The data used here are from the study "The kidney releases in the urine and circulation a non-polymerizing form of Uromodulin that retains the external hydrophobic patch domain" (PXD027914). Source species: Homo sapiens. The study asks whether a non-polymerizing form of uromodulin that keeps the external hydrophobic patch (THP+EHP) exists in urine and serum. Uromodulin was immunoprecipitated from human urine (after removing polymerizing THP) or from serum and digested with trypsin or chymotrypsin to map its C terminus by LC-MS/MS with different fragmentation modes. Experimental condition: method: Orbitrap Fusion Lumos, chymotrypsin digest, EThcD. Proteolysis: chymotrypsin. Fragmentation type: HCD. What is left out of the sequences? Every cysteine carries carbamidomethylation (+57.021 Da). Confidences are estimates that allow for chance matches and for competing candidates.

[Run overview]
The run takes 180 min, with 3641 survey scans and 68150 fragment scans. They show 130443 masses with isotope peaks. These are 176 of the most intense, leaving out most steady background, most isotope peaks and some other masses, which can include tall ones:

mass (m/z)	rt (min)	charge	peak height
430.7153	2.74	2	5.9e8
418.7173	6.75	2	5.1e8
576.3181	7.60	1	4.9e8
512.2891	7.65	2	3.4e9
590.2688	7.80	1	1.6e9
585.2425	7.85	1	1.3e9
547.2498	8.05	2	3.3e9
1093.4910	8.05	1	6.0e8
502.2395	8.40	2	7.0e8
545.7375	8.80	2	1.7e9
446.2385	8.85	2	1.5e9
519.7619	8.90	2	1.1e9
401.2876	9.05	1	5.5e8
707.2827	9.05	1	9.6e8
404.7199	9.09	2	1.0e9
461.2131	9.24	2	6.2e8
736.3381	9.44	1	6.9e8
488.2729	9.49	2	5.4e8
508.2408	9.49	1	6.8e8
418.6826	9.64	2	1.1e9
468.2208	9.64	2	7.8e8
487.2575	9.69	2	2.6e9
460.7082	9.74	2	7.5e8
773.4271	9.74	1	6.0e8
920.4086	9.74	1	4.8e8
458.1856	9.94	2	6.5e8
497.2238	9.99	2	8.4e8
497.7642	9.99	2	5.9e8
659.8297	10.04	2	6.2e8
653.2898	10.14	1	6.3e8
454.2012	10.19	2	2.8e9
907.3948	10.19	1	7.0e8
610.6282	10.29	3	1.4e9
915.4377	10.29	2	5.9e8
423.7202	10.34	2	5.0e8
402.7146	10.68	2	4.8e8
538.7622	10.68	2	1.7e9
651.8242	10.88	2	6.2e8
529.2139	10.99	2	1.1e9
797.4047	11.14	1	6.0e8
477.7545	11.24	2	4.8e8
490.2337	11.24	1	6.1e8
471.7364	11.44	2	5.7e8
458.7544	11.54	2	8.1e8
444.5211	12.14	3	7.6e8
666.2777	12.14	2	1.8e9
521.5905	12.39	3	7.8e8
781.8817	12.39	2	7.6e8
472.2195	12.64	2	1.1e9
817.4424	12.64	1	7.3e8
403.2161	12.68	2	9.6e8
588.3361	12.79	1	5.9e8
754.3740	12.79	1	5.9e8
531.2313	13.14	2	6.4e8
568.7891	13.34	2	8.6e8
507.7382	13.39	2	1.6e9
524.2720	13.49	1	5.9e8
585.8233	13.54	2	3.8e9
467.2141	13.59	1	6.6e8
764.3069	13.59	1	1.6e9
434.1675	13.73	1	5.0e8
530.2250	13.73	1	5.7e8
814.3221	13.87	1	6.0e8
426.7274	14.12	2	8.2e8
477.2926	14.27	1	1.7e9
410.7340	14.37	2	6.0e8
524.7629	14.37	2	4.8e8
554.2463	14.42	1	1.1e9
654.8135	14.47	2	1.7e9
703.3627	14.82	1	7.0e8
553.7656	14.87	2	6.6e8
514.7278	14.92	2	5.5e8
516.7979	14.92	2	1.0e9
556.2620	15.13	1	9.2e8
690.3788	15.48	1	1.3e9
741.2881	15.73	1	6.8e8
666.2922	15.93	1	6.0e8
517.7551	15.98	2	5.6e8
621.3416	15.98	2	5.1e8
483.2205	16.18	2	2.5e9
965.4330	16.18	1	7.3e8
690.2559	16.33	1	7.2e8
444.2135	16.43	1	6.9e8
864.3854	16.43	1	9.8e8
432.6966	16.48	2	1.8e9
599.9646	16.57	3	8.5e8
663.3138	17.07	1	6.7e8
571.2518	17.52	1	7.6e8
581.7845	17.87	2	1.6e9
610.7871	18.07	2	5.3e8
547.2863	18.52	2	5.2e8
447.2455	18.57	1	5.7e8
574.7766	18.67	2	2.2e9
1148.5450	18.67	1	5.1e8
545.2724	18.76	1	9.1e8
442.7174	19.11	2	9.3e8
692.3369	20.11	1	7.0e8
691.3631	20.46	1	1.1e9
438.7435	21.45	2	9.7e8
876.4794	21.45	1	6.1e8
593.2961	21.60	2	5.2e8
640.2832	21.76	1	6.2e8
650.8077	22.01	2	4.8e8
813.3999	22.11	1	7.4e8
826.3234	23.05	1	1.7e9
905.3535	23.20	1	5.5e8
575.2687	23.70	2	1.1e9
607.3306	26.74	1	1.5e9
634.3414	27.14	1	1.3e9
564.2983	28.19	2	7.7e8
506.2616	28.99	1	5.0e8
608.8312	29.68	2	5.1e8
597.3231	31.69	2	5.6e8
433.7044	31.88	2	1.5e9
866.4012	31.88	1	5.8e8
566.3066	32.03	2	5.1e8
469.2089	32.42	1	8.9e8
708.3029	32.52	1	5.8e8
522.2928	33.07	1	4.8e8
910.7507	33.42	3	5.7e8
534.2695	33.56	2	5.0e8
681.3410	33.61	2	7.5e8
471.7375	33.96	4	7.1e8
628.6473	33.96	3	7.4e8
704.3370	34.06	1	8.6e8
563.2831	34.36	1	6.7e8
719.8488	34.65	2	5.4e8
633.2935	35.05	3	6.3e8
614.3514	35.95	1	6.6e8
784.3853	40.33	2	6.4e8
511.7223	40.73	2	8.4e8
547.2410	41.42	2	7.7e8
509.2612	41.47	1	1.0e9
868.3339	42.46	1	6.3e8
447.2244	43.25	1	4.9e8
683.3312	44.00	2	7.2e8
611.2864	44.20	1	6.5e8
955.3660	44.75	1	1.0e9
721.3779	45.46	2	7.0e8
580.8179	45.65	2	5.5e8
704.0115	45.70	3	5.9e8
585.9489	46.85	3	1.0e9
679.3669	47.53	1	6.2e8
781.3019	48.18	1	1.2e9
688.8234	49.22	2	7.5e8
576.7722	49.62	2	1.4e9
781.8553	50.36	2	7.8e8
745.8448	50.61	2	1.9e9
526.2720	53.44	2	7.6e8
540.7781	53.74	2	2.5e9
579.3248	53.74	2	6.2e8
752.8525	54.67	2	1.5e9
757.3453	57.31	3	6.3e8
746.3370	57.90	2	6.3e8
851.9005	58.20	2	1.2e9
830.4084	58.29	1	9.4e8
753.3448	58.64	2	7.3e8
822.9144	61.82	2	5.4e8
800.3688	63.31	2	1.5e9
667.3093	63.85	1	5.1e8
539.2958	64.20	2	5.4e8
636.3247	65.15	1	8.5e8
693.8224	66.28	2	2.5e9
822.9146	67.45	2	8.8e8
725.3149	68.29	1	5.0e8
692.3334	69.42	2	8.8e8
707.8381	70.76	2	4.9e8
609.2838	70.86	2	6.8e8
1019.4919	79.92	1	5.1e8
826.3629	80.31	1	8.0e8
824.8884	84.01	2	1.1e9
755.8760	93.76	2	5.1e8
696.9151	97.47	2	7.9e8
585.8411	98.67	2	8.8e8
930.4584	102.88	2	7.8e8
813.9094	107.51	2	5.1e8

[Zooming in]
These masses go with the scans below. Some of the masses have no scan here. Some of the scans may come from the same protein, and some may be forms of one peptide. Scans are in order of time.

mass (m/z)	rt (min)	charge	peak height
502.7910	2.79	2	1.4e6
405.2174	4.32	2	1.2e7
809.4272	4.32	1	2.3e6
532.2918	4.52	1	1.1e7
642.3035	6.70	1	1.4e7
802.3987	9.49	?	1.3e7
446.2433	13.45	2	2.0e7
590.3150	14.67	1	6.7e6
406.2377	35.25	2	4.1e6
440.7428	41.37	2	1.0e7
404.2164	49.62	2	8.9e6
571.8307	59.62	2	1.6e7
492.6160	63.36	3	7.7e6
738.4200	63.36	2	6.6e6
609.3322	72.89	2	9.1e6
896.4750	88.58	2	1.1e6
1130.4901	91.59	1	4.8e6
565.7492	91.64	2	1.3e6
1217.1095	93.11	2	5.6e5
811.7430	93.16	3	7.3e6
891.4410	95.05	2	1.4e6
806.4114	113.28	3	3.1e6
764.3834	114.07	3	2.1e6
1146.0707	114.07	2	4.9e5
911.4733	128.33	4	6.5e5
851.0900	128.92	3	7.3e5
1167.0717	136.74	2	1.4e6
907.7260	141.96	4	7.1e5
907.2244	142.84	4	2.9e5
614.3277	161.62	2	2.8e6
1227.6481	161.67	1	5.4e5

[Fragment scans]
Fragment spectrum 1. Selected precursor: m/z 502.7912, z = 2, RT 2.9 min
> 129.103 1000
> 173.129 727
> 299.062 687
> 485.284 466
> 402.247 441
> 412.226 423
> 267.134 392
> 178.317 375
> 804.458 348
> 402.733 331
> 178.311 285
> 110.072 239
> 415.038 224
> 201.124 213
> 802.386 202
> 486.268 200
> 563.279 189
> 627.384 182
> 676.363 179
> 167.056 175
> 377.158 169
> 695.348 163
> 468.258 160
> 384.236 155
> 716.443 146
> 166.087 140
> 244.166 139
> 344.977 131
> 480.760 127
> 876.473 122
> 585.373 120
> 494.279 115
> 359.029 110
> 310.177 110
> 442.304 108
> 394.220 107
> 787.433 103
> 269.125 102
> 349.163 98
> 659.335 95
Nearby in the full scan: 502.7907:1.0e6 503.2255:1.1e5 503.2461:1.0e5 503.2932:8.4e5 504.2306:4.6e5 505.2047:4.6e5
Ions assigned: y5 (563.279), y6 +I (676.363), y7 +K (804.458), y7++ (402.733), b2 +TV (201.124), b4 +KI (442.304), y6-NH3 (659.335), y7-NH3 (787.433), y7-NH3++ (394.220), a2 (173.129), precursor-NH3++ (494.279)
Potential peptides:
#1 TVKISQKNS	0.75
From: Aldehyde dehydrogenase 1A1 (ALDH1A1, P00352), if the peptide is right

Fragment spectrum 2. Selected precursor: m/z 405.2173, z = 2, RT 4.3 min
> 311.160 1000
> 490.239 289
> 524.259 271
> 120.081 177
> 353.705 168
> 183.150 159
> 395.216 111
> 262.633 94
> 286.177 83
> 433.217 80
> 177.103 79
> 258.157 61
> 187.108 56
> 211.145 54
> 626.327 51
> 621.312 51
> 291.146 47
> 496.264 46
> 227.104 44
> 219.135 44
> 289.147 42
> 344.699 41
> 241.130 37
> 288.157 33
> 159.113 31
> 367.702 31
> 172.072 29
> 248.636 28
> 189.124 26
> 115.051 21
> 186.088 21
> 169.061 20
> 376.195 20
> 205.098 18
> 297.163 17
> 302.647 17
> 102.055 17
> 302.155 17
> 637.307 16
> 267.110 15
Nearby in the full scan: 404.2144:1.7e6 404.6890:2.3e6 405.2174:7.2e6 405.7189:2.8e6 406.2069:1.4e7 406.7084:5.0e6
Ions assigned: y2 +IG (189.124), y3 +P (286.177), b2 +TR (258.157), b3 +H (395.216), b4 +E (524.259), b4++ (262.633), b5 +P (621.312), b5++ (311.160), b6++ +I (367.702), b2-NH3 (241.130), b5-H2O++ (302.155), b5-NH3++ (302.647), a4 (496.264), internal PI-CO (183.150), internal PI (211.145), internal EP (227.104), internal HE (267.110), immonium E (102.055)
Potential peptides:
#1 TRHEPIG	0.98
From: Aldehyde dehydrogenase 1A1 (ALDH1A1, P00352) (or a close relative)

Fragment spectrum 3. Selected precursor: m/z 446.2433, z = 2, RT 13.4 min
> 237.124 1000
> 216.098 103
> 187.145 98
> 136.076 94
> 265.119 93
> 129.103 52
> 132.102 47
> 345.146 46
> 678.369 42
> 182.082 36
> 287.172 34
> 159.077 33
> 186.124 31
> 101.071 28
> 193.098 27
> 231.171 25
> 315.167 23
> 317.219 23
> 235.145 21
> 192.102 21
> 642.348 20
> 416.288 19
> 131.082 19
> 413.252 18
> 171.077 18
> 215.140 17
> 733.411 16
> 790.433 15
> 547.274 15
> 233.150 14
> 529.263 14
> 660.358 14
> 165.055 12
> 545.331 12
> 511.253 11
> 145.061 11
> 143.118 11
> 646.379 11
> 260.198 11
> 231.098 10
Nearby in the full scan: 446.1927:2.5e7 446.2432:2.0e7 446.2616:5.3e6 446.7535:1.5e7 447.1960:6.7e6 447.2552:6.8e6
Ions assigned: y1 +L (132.102), y2 +K (260.198), y3 +G (317.219), y4 +V (416.288), y5 +E (545.331), y6 +T (646.379), y7 +S (733.411), y8 +G (790.433), b2 +TG (159.077), a2 (131.082)
Potential peptides:
#1 TGSTEVGKL	0.90
From: Aldehyde dehydrogenase 1A1 (ALDH1A1, P00352) (or a close relative)

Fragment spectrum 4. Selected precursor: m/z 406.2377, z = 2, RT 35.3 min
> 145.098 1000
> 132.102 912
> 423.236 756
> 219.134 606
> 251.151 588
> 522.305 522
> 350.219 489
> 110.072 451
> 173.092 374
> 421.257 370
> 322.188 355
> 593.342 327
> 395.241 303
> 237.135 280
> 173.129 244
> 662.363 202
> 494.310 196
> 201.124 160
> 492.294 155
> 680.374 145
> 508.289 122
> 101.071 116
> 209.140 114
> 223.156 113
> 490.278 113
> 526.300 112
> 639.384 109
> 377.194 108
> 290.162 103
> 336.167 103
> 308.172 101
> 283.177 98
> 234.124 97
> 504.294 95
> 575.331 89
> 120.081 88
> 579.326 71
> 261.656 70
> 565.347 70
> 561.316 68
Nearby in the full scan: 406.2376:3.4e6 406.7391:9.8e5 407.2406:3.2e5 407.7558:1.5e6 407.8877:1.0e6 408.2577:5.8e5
Ions assigned: y1 +L (132.102), y2 +S (219.134), y5 +HVA (526.300), y6 +L (639.384), b2 +TA (173.092), b4 +LH (423.236), b5 +V (522.305), b5++ (261.656), b6 +A (593.342), b7 +S (680.374), y2-H2O (201.124), y5-H2O (508.289), b5-H2O (504.294), b6-H2O (575.331), b7-H2O (662.363), a2 (145.098), a4 (395.241), a5 (494.310), a6 (565.347), internal HV-CO (209.140), internal LH-CO (223.156), internal HV (237.135), internal LH (251.151), internal HVA (308.172), internal ALH (322.188), internal LHV (350.219), internal ALHV (421.257), immonium H (110.072)
Potential peptides:
#1 TALHVASL	0.99
From: Aldehyde dehydrogenase 1A1 (ALDH1A1, P00352)

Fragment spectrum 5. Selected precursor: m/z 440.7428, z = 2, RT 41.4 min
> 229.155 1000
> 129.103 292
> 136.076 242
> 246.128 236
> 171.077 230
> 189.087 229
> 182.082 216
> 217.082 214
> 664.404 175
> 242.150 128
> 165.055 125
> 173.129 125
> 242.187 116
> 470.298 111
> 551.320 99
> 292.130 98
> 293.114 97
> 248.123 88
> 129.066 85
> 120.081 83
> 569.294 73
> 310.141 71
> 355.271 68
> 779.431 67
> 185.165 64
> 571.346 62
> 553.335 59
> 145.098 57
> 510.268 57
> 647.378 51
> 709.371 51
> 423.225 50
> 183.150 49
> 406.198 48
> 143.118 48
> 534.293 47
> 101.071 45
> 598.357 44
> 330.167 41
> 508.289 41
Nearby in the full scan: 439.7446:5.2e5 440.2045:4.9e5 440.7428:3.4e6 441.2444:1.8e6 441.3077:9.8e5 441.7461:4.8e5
Ions assigned: y1 +Y (182.082), y2 +Q (310.141), y3 +I (423.225), y4 +K (551.320), y5 +L (664.404), y6 +D (779.431), b2 +TD (217.082), b3 +L (330.167), b5 +KI (571.346), y2-H2O (292.130), y2-NH3 (293.114), y3-NH3 (406.198), y4-NH3 (534.293), y5-NH3 (647.378), b5-H2O (553.335), a2 (189.087), internal LKI (355.271), internal DLKI (470.298), immonium Q (101.071), immonium Y (136.076)
Potential peptides:
#1 TDLKIQY	0.99
From: Aldehyde dehydrogenase 1A1 (ALDH1A1, P00352)

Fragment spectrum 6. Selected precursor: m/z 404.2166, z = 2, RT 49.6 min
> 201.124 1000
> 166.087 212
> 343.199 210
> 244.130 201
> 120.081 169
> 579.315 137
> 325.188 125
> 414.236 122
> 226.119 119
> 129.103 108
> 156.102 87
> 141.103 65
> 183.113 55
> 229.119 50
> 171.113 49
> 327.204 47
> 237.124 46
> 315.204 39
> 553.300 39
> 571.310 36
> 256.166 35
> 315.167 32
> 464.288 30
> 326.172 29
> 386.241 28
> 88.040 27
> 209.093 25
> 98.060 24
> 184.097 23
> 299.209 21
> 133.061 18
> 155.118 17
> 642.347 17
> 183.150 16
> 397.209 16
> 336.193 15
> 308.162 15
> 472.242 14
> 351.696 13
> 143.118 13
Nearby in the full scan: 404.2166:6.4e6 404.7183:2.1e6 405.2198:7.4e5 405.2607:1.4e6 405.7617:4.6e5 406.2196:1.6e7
Ions assigned: y1 +F (166.087), y2 +A (237.124), y3 +V (336.193), y4 +K (464.288), y5 +D (579.315), b2 +DI (229.119), b4 +DK (472.242), b5 +V (571.310), b6 +A (642.347), b5-H2O (553.300), a1 (88.040), a2 (201.124), internal VA-CO (143.118), internal VA (171.113), internal DK (244.130), internal KVA (299.209), internal DKV (343.199), internal DKVA (414.236), immonium F (120.081)
Potential peptides:
#1 DIDKVAF	0.99
From: Aldehyde dehydrogenase 1A1 (ALDH1A1, P00352)

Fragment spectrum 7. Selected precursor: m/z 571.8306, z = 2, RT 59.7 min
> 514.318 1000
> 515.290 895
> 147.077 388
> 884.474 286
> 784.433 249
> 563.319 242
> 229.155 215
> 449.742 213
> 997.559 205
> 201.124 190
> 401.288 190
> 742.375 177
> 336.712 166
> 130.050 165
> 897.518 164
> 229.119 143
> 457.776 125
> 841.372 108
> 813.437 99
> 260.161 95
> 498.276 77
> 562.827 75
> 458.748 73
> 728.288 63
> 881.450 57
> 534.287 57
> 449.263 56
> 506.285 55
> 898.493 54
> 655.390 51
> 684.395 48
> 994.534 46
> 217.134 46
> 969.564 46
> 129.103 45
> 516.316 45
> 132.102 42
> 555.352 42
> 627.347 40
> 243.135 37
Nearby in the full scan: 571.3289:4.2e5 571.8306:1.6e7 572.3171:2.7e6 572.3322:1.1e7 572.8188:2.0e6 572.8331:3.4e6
Ions assigned: y1 +L (132.102), y3 +RL (401.288), y4 +D (516.316), y5++ +R (336.712), y7++ +IE (457.776), y8++ +L (514.318), b2 +DL (229.119), b5 +IER (627.347), b6 +D (742.375), b7++ +R (449.742), b8++ +L (506.285), y5-NH3 (655.390), y6-NH3 (784.433), y7-NH3 (897.518), y7-NH3++ (449.263), b7-NH3 (881.450), b8-NH3 (994.534), a2 (201.124), precursor-H2O++ (562.827), precursor-NH3++ (563.319), internal IE (243.135)
Potential peptides:
#1 DLIERDRLL	0.99
From: Aldehyde dehydrogenase 1A1 (ALDH1A1, P00352)

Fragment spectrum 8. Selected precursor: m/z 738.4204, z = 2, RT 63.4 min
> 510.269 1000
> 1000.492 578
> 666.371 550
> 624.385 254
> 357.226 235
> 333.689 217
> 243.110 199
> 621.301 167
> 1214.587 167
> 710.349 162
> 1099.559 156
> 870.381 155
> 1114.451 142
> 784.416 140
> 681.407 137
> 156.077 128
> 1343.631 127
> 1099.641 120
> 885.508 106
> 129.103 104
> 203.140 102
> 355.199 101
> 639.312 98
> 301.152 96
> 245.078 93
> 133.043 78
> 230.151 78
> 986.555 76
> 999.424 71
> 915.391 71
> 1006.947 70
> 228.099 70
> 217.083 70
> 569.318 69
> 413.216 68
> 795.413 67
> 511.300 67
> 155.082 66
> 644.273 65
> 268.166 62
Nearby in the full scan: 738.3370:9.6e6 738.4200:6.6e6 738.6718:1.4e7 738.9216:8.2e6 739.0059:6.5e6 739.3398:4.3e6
Ions assigned: y2 +AL (203.140), b2 +TK (230.151), b8 (885.508), b9 +T (986.555), b10 +I (1099.641)
Potential peptides:
#1 TKDIDKAITISSAL	0.90
From: Aldehyde dehydrogenase 1A1 (ALDH1A1, P00352)

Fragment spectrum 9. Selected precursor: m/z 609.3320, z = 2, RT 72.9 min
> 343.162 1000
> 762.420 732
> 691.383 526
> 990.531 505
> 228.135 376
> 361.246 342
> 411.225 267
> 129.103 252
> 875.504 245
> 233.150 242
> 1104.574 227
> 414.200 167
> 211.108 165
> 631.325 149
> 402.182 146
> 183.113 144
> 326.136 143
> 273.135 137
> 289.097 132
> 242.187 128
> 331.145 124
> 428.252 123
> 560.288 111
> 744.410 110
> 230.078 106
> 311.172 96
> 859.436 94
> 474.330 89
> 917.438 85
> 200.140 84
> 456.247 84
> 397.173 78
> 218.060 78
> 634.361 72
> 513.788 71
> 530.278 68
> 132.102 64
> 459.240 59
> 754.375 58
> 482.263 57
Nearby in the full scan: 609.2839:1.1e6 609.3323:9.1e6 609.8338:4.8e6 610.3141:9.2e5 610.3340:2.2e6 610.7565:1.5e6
Ions assigned: y1 +L (132.102), y2 +T (233.150), y3 +K (361.246), y4 +I (474.330), y5 +C (634.361), y6 +G (691.383), y7 +A (762.420), y8 +L (875.504), y9 +D (990.531), y10 +N (1104.574), b2 +LN (228.135), b3 +D (343.162), b4 +L (456.247), y7-H2O (744.410), b2-NH3 (211.108), b3-NH3 (326.136), a2 (200.140), a4 (428.252), internal GC (218.060), internal ND (230.078), internal IK (242.187), internal AGC (289.097), internal GCI (331.145), internal LAGC (402.182), internal NDLA (414.200), internal GCIK (459.240)
Potential peptides:
#1 LNDLAGCIKTL	0.99
From: Aldehyde dehydrogenase 1A1 (ALDH1A1, P00352)

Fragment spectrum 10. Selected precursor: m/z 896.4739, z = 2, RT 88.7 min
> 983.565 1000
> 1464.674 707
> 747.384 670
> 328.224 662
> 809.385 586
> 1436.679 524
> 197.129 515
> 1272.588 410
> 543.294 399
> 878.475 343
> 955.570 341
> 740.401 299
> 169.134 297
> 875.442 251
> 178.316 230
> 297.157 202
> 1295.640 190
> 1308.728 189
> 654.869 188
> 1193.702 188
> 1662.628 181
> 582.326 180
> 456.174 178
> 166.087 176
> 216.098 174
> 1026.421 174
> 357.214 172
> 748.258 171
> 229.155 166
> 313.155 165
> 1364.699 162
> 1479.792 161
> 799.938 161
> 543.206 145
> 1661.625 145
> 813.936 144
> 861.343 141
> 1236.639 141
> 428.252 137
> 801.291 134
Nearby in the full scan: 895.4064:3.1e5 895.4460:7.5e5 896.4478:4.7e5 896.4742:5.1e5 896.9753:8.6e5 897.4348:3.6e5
Ions assigned: y1 +F (166.087), y2 +F (313.155), y7 (809.385), y11 (1236.639), y12 +Q (1364.699), b4 (428.252), b9 (983.565), b11 +PI (1193.702), b12 +D (1308.728), b12++ (654.869), b14 +GN (1479.792), b14++ (740.401), b15++ +F (813.936), b3-H2O (297.157), a9 (955.570), internal DKI (357.214)
Potential peptides:
#1 ADKIQGRTIPIDGNFF	0.90
From: Aldehyde dehydrogenase 1A1 (ALDH1A1, P00352)

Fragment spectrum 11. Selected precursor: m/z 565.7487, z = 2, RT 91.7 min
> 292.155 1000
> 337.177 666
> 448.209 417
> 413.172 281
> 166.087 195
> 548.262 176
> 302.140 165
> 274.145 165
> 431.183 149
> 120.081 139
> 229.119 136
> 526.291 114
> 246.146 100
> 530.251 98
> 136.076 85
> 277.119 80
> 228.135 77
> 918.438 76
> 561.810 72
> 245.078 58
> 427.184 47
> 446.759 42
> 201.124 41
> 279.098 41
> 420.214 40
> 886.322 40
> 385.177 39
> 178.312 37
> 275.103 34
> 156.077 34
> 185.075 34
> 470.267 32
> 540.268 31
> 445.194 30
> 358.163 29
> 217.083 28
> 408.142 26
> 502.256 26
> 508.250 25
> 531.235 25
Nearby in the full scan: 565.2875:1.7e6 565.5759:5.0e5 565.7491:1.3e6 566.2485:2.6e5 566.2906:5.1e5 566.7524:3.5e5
Ions assigned: y1 +F (166.087), b2 +VE (229.119), b3 +E (358.163), b4 +S (445.194), y2-H2O (277.119), b4-H2O (427.184), b5-H2O (540.268), a2 (201.124), immonium F (120.081), immonium Y (136.076)
Potential peptides:
#1 VEESIYDEF	0.98
From: Aldehyde dehydrogenase 1A1 (ALDH1A1, P00352)

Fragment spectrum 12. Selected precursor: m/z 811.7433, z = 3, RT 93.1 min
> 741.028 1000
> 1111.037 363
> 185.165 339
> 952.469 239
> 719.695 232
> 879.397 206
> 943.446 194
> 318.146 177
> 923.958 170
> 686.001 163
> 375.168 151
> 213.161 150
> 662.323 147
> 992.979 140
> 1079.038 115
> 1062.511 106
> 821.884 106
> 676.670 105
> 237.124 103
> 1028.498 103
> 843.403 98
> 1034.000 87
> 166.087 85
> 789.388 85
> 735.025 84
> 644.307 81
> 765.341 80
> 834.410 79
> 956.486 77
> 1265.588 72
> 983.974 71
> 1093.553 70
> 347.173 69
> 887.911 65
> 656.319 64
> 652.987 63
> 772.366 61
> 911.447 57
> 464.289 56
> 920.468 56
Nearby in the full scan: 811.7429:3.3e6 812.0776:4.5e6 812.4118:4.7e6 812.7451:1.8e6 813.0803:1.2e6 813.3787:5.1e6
Relative to scan 6, the neutral mass is about 1625.79 Da heavier. Recurring here: scan 6's y1, y2 and y4.
Ions assigned: y1 +F (166.087), y2 +A (237.124), y4 +KV (464.289), y11 (1265.588), y15++ (789.388), y18++ +PTA (923.958), y19++ +G (952.469), y20++ +Y (1034.000), y21++ +G (1062.511), y22++ +P (1111.037), y22+++ (741.028), b2 +IV (213.161), y19-CH4SO++ (920.468), y22-CH4SO++ (1079.038), a2 (185.165), internal PGY (318.146), internal PGYG (375.168)
Potential peptides:
#1 IVPGYGPTAGAAISSHM(ox)DIDKVAF	0.90
From: Aldehyde dehydrogenase 1A1 (ALDH1A1, P00352)

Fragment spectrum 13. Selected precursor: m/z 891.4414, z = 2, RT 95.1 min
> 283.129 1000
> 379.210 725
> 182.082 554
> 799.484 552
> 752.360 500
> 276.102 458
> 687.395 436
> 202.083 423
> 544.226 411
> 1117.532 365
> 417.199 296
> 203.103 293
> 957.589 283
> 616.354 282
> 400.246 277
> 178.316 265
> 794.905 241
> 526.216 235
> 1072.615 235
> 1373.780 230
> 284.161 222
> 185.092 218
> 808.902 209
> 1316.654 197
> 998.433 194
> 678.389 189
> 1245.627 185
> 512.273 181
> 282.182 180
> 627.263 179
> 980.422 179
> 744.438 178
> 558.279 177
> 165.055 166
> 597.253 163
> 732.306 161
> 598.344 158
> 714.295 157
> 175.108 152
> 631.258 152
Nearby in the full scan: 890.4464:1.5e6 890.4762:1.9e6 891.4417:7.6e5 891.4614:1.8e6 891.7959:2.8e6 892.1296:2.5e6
Ions assigned: b2 +SN (202.083), b10 (1117.532), b11 +K (1245.627), b13++ +EE (752.360), b14++ +I (808.902)
Potential peptides:
#1 SNVTDEMRIAKEEIF	0.75
From: Aldehyde dehydrogenase 1A1 (ALDH1A1, P00352), if the peptide is right

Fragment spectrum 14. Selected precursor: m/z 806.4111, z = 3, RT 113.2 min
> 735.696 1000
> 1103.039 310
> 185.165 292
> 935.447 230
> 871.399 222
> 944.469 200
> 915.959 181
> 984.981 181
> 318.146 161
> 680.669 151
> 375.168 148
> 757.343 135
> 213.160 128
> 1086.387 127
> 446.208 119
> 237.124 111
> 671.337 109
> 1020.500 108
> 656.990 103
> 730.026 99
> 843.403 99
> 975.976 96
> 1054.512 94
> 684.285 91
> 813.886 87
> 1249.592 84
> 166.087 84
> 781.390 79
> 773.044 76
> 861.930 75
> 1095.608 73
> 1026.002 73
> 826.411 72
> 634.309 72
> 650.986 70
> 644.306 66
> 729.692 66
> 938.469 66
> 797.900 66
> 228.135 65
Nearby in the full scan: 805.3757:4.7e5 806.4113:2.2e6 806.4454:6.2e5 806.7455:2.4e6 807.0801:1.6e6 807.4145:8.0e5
Against scan 12, this peptide measures about 16.00 Da lighter. The peaks in common include that scan's b2, y1 and y2. Moved by the same mass, divided by the ion's charge: scan 12's y11 to 1249.592, y15++ to 781.390, y18++ to 915.959, y19++ to 944.469, y20++ to 1026.002.
Ions assigned: y1 +F (166.087), y2 +A (237.124), y8 (938.469), y11 +SSH (1249.592), y15++ (781.390), y18++ +PTA (915.959), y19++ +G (944.469), y20++ +Y (1026.002), y21++ +G (1054.512), y22++ +P (1103.039), y22+++ (735.696), b2 +IV (213.160), a2 (185.165), internal PGY (318.146), internal PGYG (375.168)
Potential peptides:
#1 IVPGYGPTAGAAISSHMDIDKVAF	0.90
From: Aldehyde dehydrogenase 1A1 (ALDH1A1, P00352)

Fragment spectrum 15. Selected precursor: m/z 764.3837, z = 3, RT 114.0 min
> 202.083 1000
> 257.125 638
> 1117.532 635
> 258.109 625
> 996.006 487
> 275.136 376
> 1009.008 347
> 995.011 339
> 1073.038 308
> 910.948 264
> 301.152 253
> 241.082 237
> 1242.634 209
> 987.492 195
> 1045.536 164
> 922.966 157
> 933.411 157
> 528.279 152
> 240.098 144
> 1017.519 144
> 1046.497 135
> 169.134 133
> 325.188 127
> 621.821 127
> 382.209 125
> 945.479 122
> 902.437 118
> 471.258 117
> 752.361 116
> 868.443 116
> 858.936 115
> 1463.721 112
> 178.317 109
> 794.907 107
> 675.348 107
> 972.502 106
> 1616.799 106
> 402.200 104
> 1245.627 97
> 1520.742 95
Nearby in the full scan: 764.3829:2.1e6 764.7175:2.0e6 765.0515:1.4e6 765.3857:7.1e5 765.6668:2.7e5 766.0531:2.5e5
Ions assigned: y2 +QQ (275.136), y4 +PV (471.258), y5 +G (528.279), y6 +F (675.348), y16++ (945.479), y17++ +T (996.006), y18++ +V (1045.536), b2 +SN (202.083), b3 +V (301.152), b4 +T (402.200), b8 (933.411), b9 +I (1046.497), b10 +A (1117.532), b11 +K (1245.627), b13++ +EE (752.361), b14 +I (1616.799), b16++ +FG (910.948), b18++ +PV (1009.008), b19++ +Q (1073.038), y2-H2O (257.125), y2-NH3 (258.109), y17-NH3++ (987.492), b16-NH3++ (902.437), internal PVQ (325.188), internal GPVQ (382.209)
Potential peptides:
#1 SNVTDEMRIAKEEIFGPVQQ	0.99
From: Aldehyde dehydrogenase 1A1 (ALDH1A1, P00352)

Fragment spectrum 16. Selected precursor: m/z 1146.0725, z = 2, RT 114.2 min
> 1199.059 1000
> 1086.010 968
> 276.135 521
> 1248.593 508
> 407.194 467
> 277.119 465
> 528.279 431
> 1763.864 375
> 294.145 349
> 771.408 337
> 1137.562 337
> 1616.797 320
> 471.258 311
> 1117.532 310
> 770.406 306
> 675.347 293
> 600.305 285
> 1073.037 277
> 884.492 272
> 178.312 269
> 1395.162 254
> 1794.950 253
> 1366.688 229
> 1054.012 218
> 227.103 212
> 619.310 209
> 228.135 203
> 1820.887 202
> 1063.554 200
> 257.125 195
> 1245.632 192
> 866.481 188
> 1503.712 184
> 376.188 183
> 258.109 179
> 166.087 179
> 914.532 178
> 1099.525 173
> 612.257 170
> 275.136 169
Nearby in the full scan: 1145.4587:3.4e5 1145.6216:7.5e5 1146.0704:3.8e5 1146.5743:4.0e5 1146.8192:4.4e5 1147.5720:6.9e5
The same neutral mass as scan 15, at another charge and at about the same time. The peaks in common include scan 15's b10, b11, b14, b19++, y2, y4, y5 and y6.
Ions assigned: y2 +QQ (275.136), y4 +PV (471.258), y5 +G (528.279), y6 +F (675.347), b10 (1117.532), b11 +K (1245.632), b13 +EE (1503.712), b14 +I (1616.797), b15 +F (1763.864), b16 +G (1820.887), b19++ +PVQ (1073.037), y2-H2O (257.125), y2-NH3 (258.109), y7-NH3 (771.408), b10-H2O (1099.525), precursor-NH3++ (1137.562)
Potential peptides:
#1 SNVTDEMRIAKEEIFGPVQQ	0.90
From: Aldehyde dehydrogenase 1A1 (ALDH1A1, P00352)

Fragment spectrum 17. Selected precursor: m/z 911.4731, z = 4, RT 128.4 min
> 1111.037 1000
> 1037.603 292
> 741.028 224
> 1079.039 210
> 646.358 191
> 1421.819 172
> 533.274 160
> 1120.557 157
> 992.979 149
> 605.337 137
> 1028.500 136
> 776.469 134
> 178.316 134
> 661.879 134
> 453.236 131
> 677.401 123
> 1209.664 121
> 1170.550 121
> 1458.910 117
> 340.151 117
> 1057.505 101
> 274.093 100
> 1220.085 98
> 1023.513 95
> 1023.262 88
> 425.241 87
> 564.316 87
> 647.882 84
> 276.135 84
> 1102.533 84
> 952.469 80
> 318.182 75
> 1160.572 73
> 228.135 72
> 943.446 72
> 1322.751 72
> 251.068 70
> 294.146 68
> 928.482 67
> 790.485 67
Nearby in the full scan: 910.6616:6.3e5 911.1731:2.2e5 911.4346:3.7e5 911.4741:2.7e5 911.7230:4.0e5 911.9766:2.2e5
Ions assigned: y19++ (952.469), y22++ +PGY (1111.037), y22+++ (741.028), y23++ +V (1160.572), b6 (646.358), b12 (1209.664), b12++ (605.337), b13 +I (1322.751), b13++ (661.879), b14 +V (1421.819), y3-H2O (318.182), y22-CH4SO++ (1079.039), y22-NH3++ (1102.533), b4-NH3 (425.241), internal NI (228.135), internal AGF (276.135), internal PPGVVN (564.316)
Potential peptides:
#1 IKEAGFPPGVVNIVPGYGPTAGAAISSHM(ox)DIDKVAF selected as M+1	0.55
From: Aldehyde dehydrogenase 1A1 (ALDH1A1, P00352), if the peptide is right

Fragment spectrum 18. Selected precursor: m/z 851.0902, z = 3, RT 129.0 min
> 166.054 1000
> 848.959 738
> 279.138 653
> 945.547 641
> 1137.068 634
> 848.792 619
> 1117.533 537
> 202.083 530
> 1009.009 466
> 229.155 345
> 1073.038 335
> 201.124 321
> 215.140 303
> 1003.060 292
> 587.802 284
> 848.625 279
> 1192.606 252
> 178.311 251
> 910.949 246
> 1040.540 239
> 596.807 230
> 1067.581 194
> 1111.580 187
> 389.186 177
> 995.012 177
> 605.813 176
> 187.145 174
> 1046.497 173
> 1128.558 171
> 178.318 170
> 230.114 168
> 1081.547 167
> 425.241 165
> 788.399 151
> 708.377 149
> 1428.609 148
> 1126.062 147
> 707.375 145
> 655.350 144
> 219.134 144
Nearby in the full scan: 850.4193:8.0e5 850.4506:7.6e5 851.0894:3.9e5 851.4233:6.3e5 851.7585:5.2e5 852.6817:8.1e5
Against scan 16, the neutral mass is about 260.12 Da heavier. Shared peaks include scan 16's b10 and b19++. Shifted by that mass: that scan's y5 to 788.399 (y7 here).
Ions assigned: y1 +M(ox) (166.054), y2 +I (279.138), y7 (788.399), y19++ (1126.062), b2 +SN (202.083), b9 (1046.497), b10 +A (1117.533), b16++ (910.949), b18++ +PV (1009.009), b19++ +Q (1073.038), b20++ +Q (1137.068), y2-CH4SO (215.140), y3-H2O (389.186), b20-NH3++ (1128.558), internal VT (201.124)
Potential peptides:
#1 SNVTDEMRIAKEEIFGPVQQIM(ox)	0.90
From: Aldehyde dehydrogenase 1A1 (ALDH1A1, P00352)

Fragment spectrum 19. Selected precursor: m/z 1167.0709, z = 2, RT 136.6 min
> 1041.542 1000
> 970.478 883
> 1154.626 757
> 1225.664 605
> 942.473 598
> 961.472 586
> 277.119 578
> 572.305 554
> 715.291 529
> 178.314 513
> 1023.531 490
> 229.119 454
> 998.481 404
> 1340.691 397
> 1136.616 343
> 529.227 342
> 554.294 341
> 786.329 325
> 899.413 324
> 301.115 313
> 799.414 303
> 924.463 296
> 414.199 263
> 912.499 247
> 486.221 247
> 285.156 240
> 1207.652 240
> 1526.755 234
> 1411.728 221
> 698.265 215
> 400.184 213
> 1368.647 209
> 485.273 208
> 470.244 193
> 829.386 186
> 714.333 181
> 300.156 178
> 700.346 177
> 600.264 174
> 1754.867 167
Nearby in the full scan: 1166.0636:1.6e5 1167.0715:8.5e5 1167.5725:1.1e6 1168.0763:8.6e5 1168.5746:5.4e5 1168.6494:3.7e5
Ions assigned: b3 +ELG (300.156), b5 +GK (485.273), b6 +S (572.305), b8 +PC (829.386), b9 +I (942.473), b10 +V (1041.542), b11 +L (1154.626), b12 +A (1225.664), b13 +D (1340.691), b14 +A (1411.728), b15 +D (1526.755), b17 +LD (1754.867), b19++ +NA (970.478), y2-H2O (277.119), b6-H2O (554.294), b9-H2O (924.463), b10-H2O (1023.531), b11-H2O (1136.616), b12-H2O (1207.652), b19-H2O++ (961.472), internal DL (229.119), internal NAV (285.156), internal DNA (301.115), internal DNAV (400.184), internal LDNA (414.199), internal PCIV (470.244)
Potential peptides:
#1 ELGGKSPCIVLADADLDNAVEF	0.99
From: Aldehyde dehydrogenase 1A1 (ALDH1A1, P00352)

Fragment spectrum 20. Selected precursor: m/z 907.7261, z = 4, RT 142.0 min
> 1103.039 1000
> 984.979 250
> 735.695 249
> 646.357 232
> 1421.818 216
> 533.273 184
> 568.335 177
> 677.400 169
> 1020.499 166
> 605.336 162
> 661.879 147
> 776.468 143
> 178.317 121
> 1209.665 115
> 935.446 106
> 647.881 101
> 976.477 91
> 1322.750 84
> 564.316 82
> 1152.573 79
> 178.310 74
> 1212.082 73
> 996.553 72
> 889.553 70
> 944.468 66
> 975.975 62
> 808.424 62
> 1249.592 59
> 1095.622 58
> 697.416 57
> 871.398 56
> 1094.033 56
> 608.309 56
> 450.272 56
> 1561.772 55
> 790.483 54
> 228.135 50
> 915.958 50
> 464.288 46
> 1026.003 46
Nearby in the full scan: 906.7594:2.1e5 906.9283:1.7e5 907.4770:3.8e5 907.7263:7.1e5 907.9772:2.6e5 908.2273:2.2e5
Ions assigned: y4 (464.288), y11 (1249.592), y15 (1561.772), y18++ +PTA (915.958), y19++ +G (944.468), y20++ +Y (1026.003), y22++ +PG (1103.039), y22+++ (735.695), y23++ +V (1152.573), b6 (646.357), b10 (996.553), b11 +V (1095.622), b12 +N (1209.665), b12++ (605.336), b13 +I (1322.750), b13++ (661.879), b14 +V (1421.818), y22-H2O++ (1094.033), internal NI (228.135), internal PPGVV (450.272), internal PPGVVN (564.316)
Potential peptides:
#1 IKEAGFPPGVVNIVPGYGPTAGAAISSHMDIDKVAF selected as M+2	0.90
From: Aldehyde dehydrogenase 1A1 (ALDH1A1, P00352)

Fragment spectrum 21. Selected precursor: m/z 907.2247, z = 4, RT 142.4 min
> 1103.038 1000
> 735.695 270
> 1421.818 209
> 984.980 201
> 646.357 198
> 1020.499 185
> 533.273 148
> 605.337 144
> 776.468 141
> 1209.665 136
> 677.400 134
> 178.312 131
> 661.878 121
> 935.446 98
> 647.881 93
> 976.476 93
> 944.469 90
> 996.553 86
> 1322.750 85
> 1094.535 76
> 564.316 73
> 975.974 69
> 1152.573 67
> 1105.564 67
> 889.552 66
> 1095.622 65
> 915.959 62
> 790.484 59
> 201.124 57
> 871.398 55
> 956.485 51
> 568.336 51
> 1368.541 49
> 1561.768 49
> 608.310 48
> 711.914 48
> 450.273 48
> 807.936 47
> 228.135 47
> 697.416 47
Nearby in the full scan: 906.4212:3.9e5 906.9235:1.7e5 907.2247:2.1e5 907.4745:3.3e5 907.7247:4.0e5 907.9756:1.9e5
Against scan 14, this peptide measures about 1208.66 Da heavier. Shared peaks include that scan's y18++, y19++, y22++ and y22+++. Moved by the same mass: scan 14's b2 to 1421.818 (b14 here).
Ions assigned: y15 (1561.768), y18++ +PTA (915.959), y19++ +G (944.469), y22++ +PGY (1103.038), y22+++ (735.695), y23++ +V (1152.573), b6 (646.357), b10 (996.553), b11 +V (1095.622), b12 +N (1209.665), b12++ (605.337), b13 +I (1322.750), b13++ (661.878), b14 +V (1421.818), y22-NH3++ (1094.535), internal IS (201.124), internal NI (228.135), internal PPGVV (450.273), internal PPGVVN (564.316)
Potential peptides:
#1 IKEAGFPPGVVNIVPGYGPTAGAAISSHMDIDKVAF	0.90
From: Aldehyde dehydrogenase 1A1 (ALDH1A1, P00352)

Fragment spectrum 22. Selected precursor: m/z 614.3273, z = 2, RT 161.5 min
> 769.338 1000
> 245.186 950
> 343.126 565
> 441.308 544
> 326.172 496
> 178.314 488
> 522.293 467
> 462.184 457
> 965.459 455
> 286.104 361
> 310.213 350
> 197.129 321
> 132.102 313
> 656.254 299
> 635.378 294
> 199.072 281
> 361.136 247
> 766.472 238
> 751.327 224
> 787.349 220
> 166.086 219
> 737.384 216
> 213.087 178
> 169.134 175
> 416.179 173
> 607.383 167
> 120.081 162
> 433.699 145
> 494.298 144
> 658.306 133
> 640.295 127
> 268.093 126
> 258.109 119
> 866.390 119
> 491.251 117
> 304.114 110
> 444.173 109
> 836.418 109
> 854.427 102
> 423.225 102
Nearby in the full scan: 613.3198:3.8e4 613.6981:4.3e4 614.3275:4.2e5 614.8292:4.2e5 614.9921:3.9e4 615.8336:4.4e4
Ions assigned: y1 +L (132.102), y2 +L (245.186), y4 +PV (441.308), y7 +PDL (766.472), b3 +(ac)-SSS (304.114), b4 +G (361.136), b5 +T (462.184), b8 +PDL (787.349), b2-H2O (199.072), b3-H2O (286.104), b4-H2O (343.126), b5-H2O (444.173), b7-H2O (656.254), b8-H2O (769.338), b9-H2O (866.390), b10-H2O (965.459), internal PV-CO (169.134), internal PV (197.129), internal PD (213.087), internal LPV (310.213), internal PDL (326.172), internal PDLP (423.225), internal PDLPV (522.293), internal PDLPVL (635.378)
Potential peptides:
#1 (ac)-SSSGTPDLPVLL	0.99
From: Aldehyde dehydrogenase 1A1 (ALDH1A1, P00352)

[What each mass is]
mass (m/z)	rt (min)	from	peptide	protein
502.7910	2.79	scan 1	TVKISQKNS (uncertain)	ALDH1A1, if the peptide is right
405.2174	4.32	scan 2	TRHEPIG	ALDH1A1 (or a close relative)
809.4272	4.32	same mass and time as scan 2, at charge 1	TRHEPIG	ALDH1A1 (or a close relative)
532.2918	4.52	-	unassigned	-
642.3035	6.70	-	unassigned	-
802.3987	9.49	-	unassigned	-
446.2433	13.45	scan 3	TGSTEVGKL	ALDH1A1 (or a close relative)
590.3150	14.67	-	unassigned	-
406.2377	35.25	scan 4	TALHVASL	ALDH1A1
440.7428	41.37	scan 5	TDLKIQY	ALDH1A1
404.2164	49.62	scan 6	DIDKVAF	ALDH1A1
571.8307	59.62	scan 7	DLIERDRLL	ALDH1A1
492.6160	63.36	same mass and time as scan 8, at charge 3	TKDIDKAITISSAL	ALDH1A1
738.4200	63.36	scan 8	TKDIDKAITISSAL	ALDH1A1
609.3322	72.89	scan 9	LNDLAGCIKTL	ALDH1A1
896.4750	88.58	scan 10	ADKIQGRTIPIDGNFF	ALDH1A1
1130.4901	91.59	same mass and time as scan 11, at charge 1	VEESIYDEF	ALDH1A1
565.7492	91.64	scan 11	VEESIYDEF	ALDH1A1
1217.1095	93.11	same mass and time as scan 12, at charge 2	IVPGYGPTAGAAISSHM(ox)DIDKVAF	ALDH1A1
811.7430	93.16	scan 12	IVPGYGPTAGAAISSHM(ox)DIDKVAF	ALDH1A1
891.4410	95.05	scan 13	SNVTDEMRIAKEEIF (uncertain)	ALDH1A1, if the peptide is right
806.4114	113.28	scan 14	IVPGYGPTAGAAISSHMDIDKVAF	ALDH1A1
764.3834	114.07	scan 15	SNVTDEMRIAKEEIFGPVQQ	ALDH1A1
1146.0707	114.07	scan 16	SNVTDEMRIAKEEIFGPVQQ	ALDH1A1
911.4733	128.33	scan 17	IKEAGFPPGVVNIVPGYGPTAGAAISSHM(ox)DIDKVAF selected as M+1 (uncertain)	ALDH1A1, if the peptide is right
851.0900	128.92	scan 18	SNVTDEMRIAKEEIFGPVQQIM(ox)	ALDH1A1
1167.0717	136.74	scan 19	ELGGKSPCIVLADADLDNAVEF	ALDH1A1
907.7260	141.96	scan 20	IKEAGFPPGVVNIVPGYGPTAGAAISSHMDIDKVAF selected as M+2	ALDH1A1
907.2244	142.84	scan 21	IKEAGFPPGVVNIVPGYGPTAGAAISSHMDIDKVAF	ALDH1A1
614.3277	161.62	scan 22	(ac)-SSSGTPDLPVLL	ALDH1A1
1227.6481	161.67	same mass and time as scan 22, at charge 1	(ac)-SSSGTPDLPVLL	ALDH1A1

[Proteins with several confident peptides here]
- Scans 2, 3, 4, 5, 6, 7, 8, 9, 10, 11, 12, 14, 15, 16, 18, 19, 20, 21 and 22: 16 peptides of Aldehyde dehydrogenase 1A1 (ALDH1A1, P00352). These scans cover residues 2-20, 94-102, 120-130, 137-152, 155-161, 201-253, 269-290, 311-319, 388-409 and 434-447 of its 501 residues. 2 of the peptides could also come from a close relative. Scans 1, 13 and 17 may belong here too.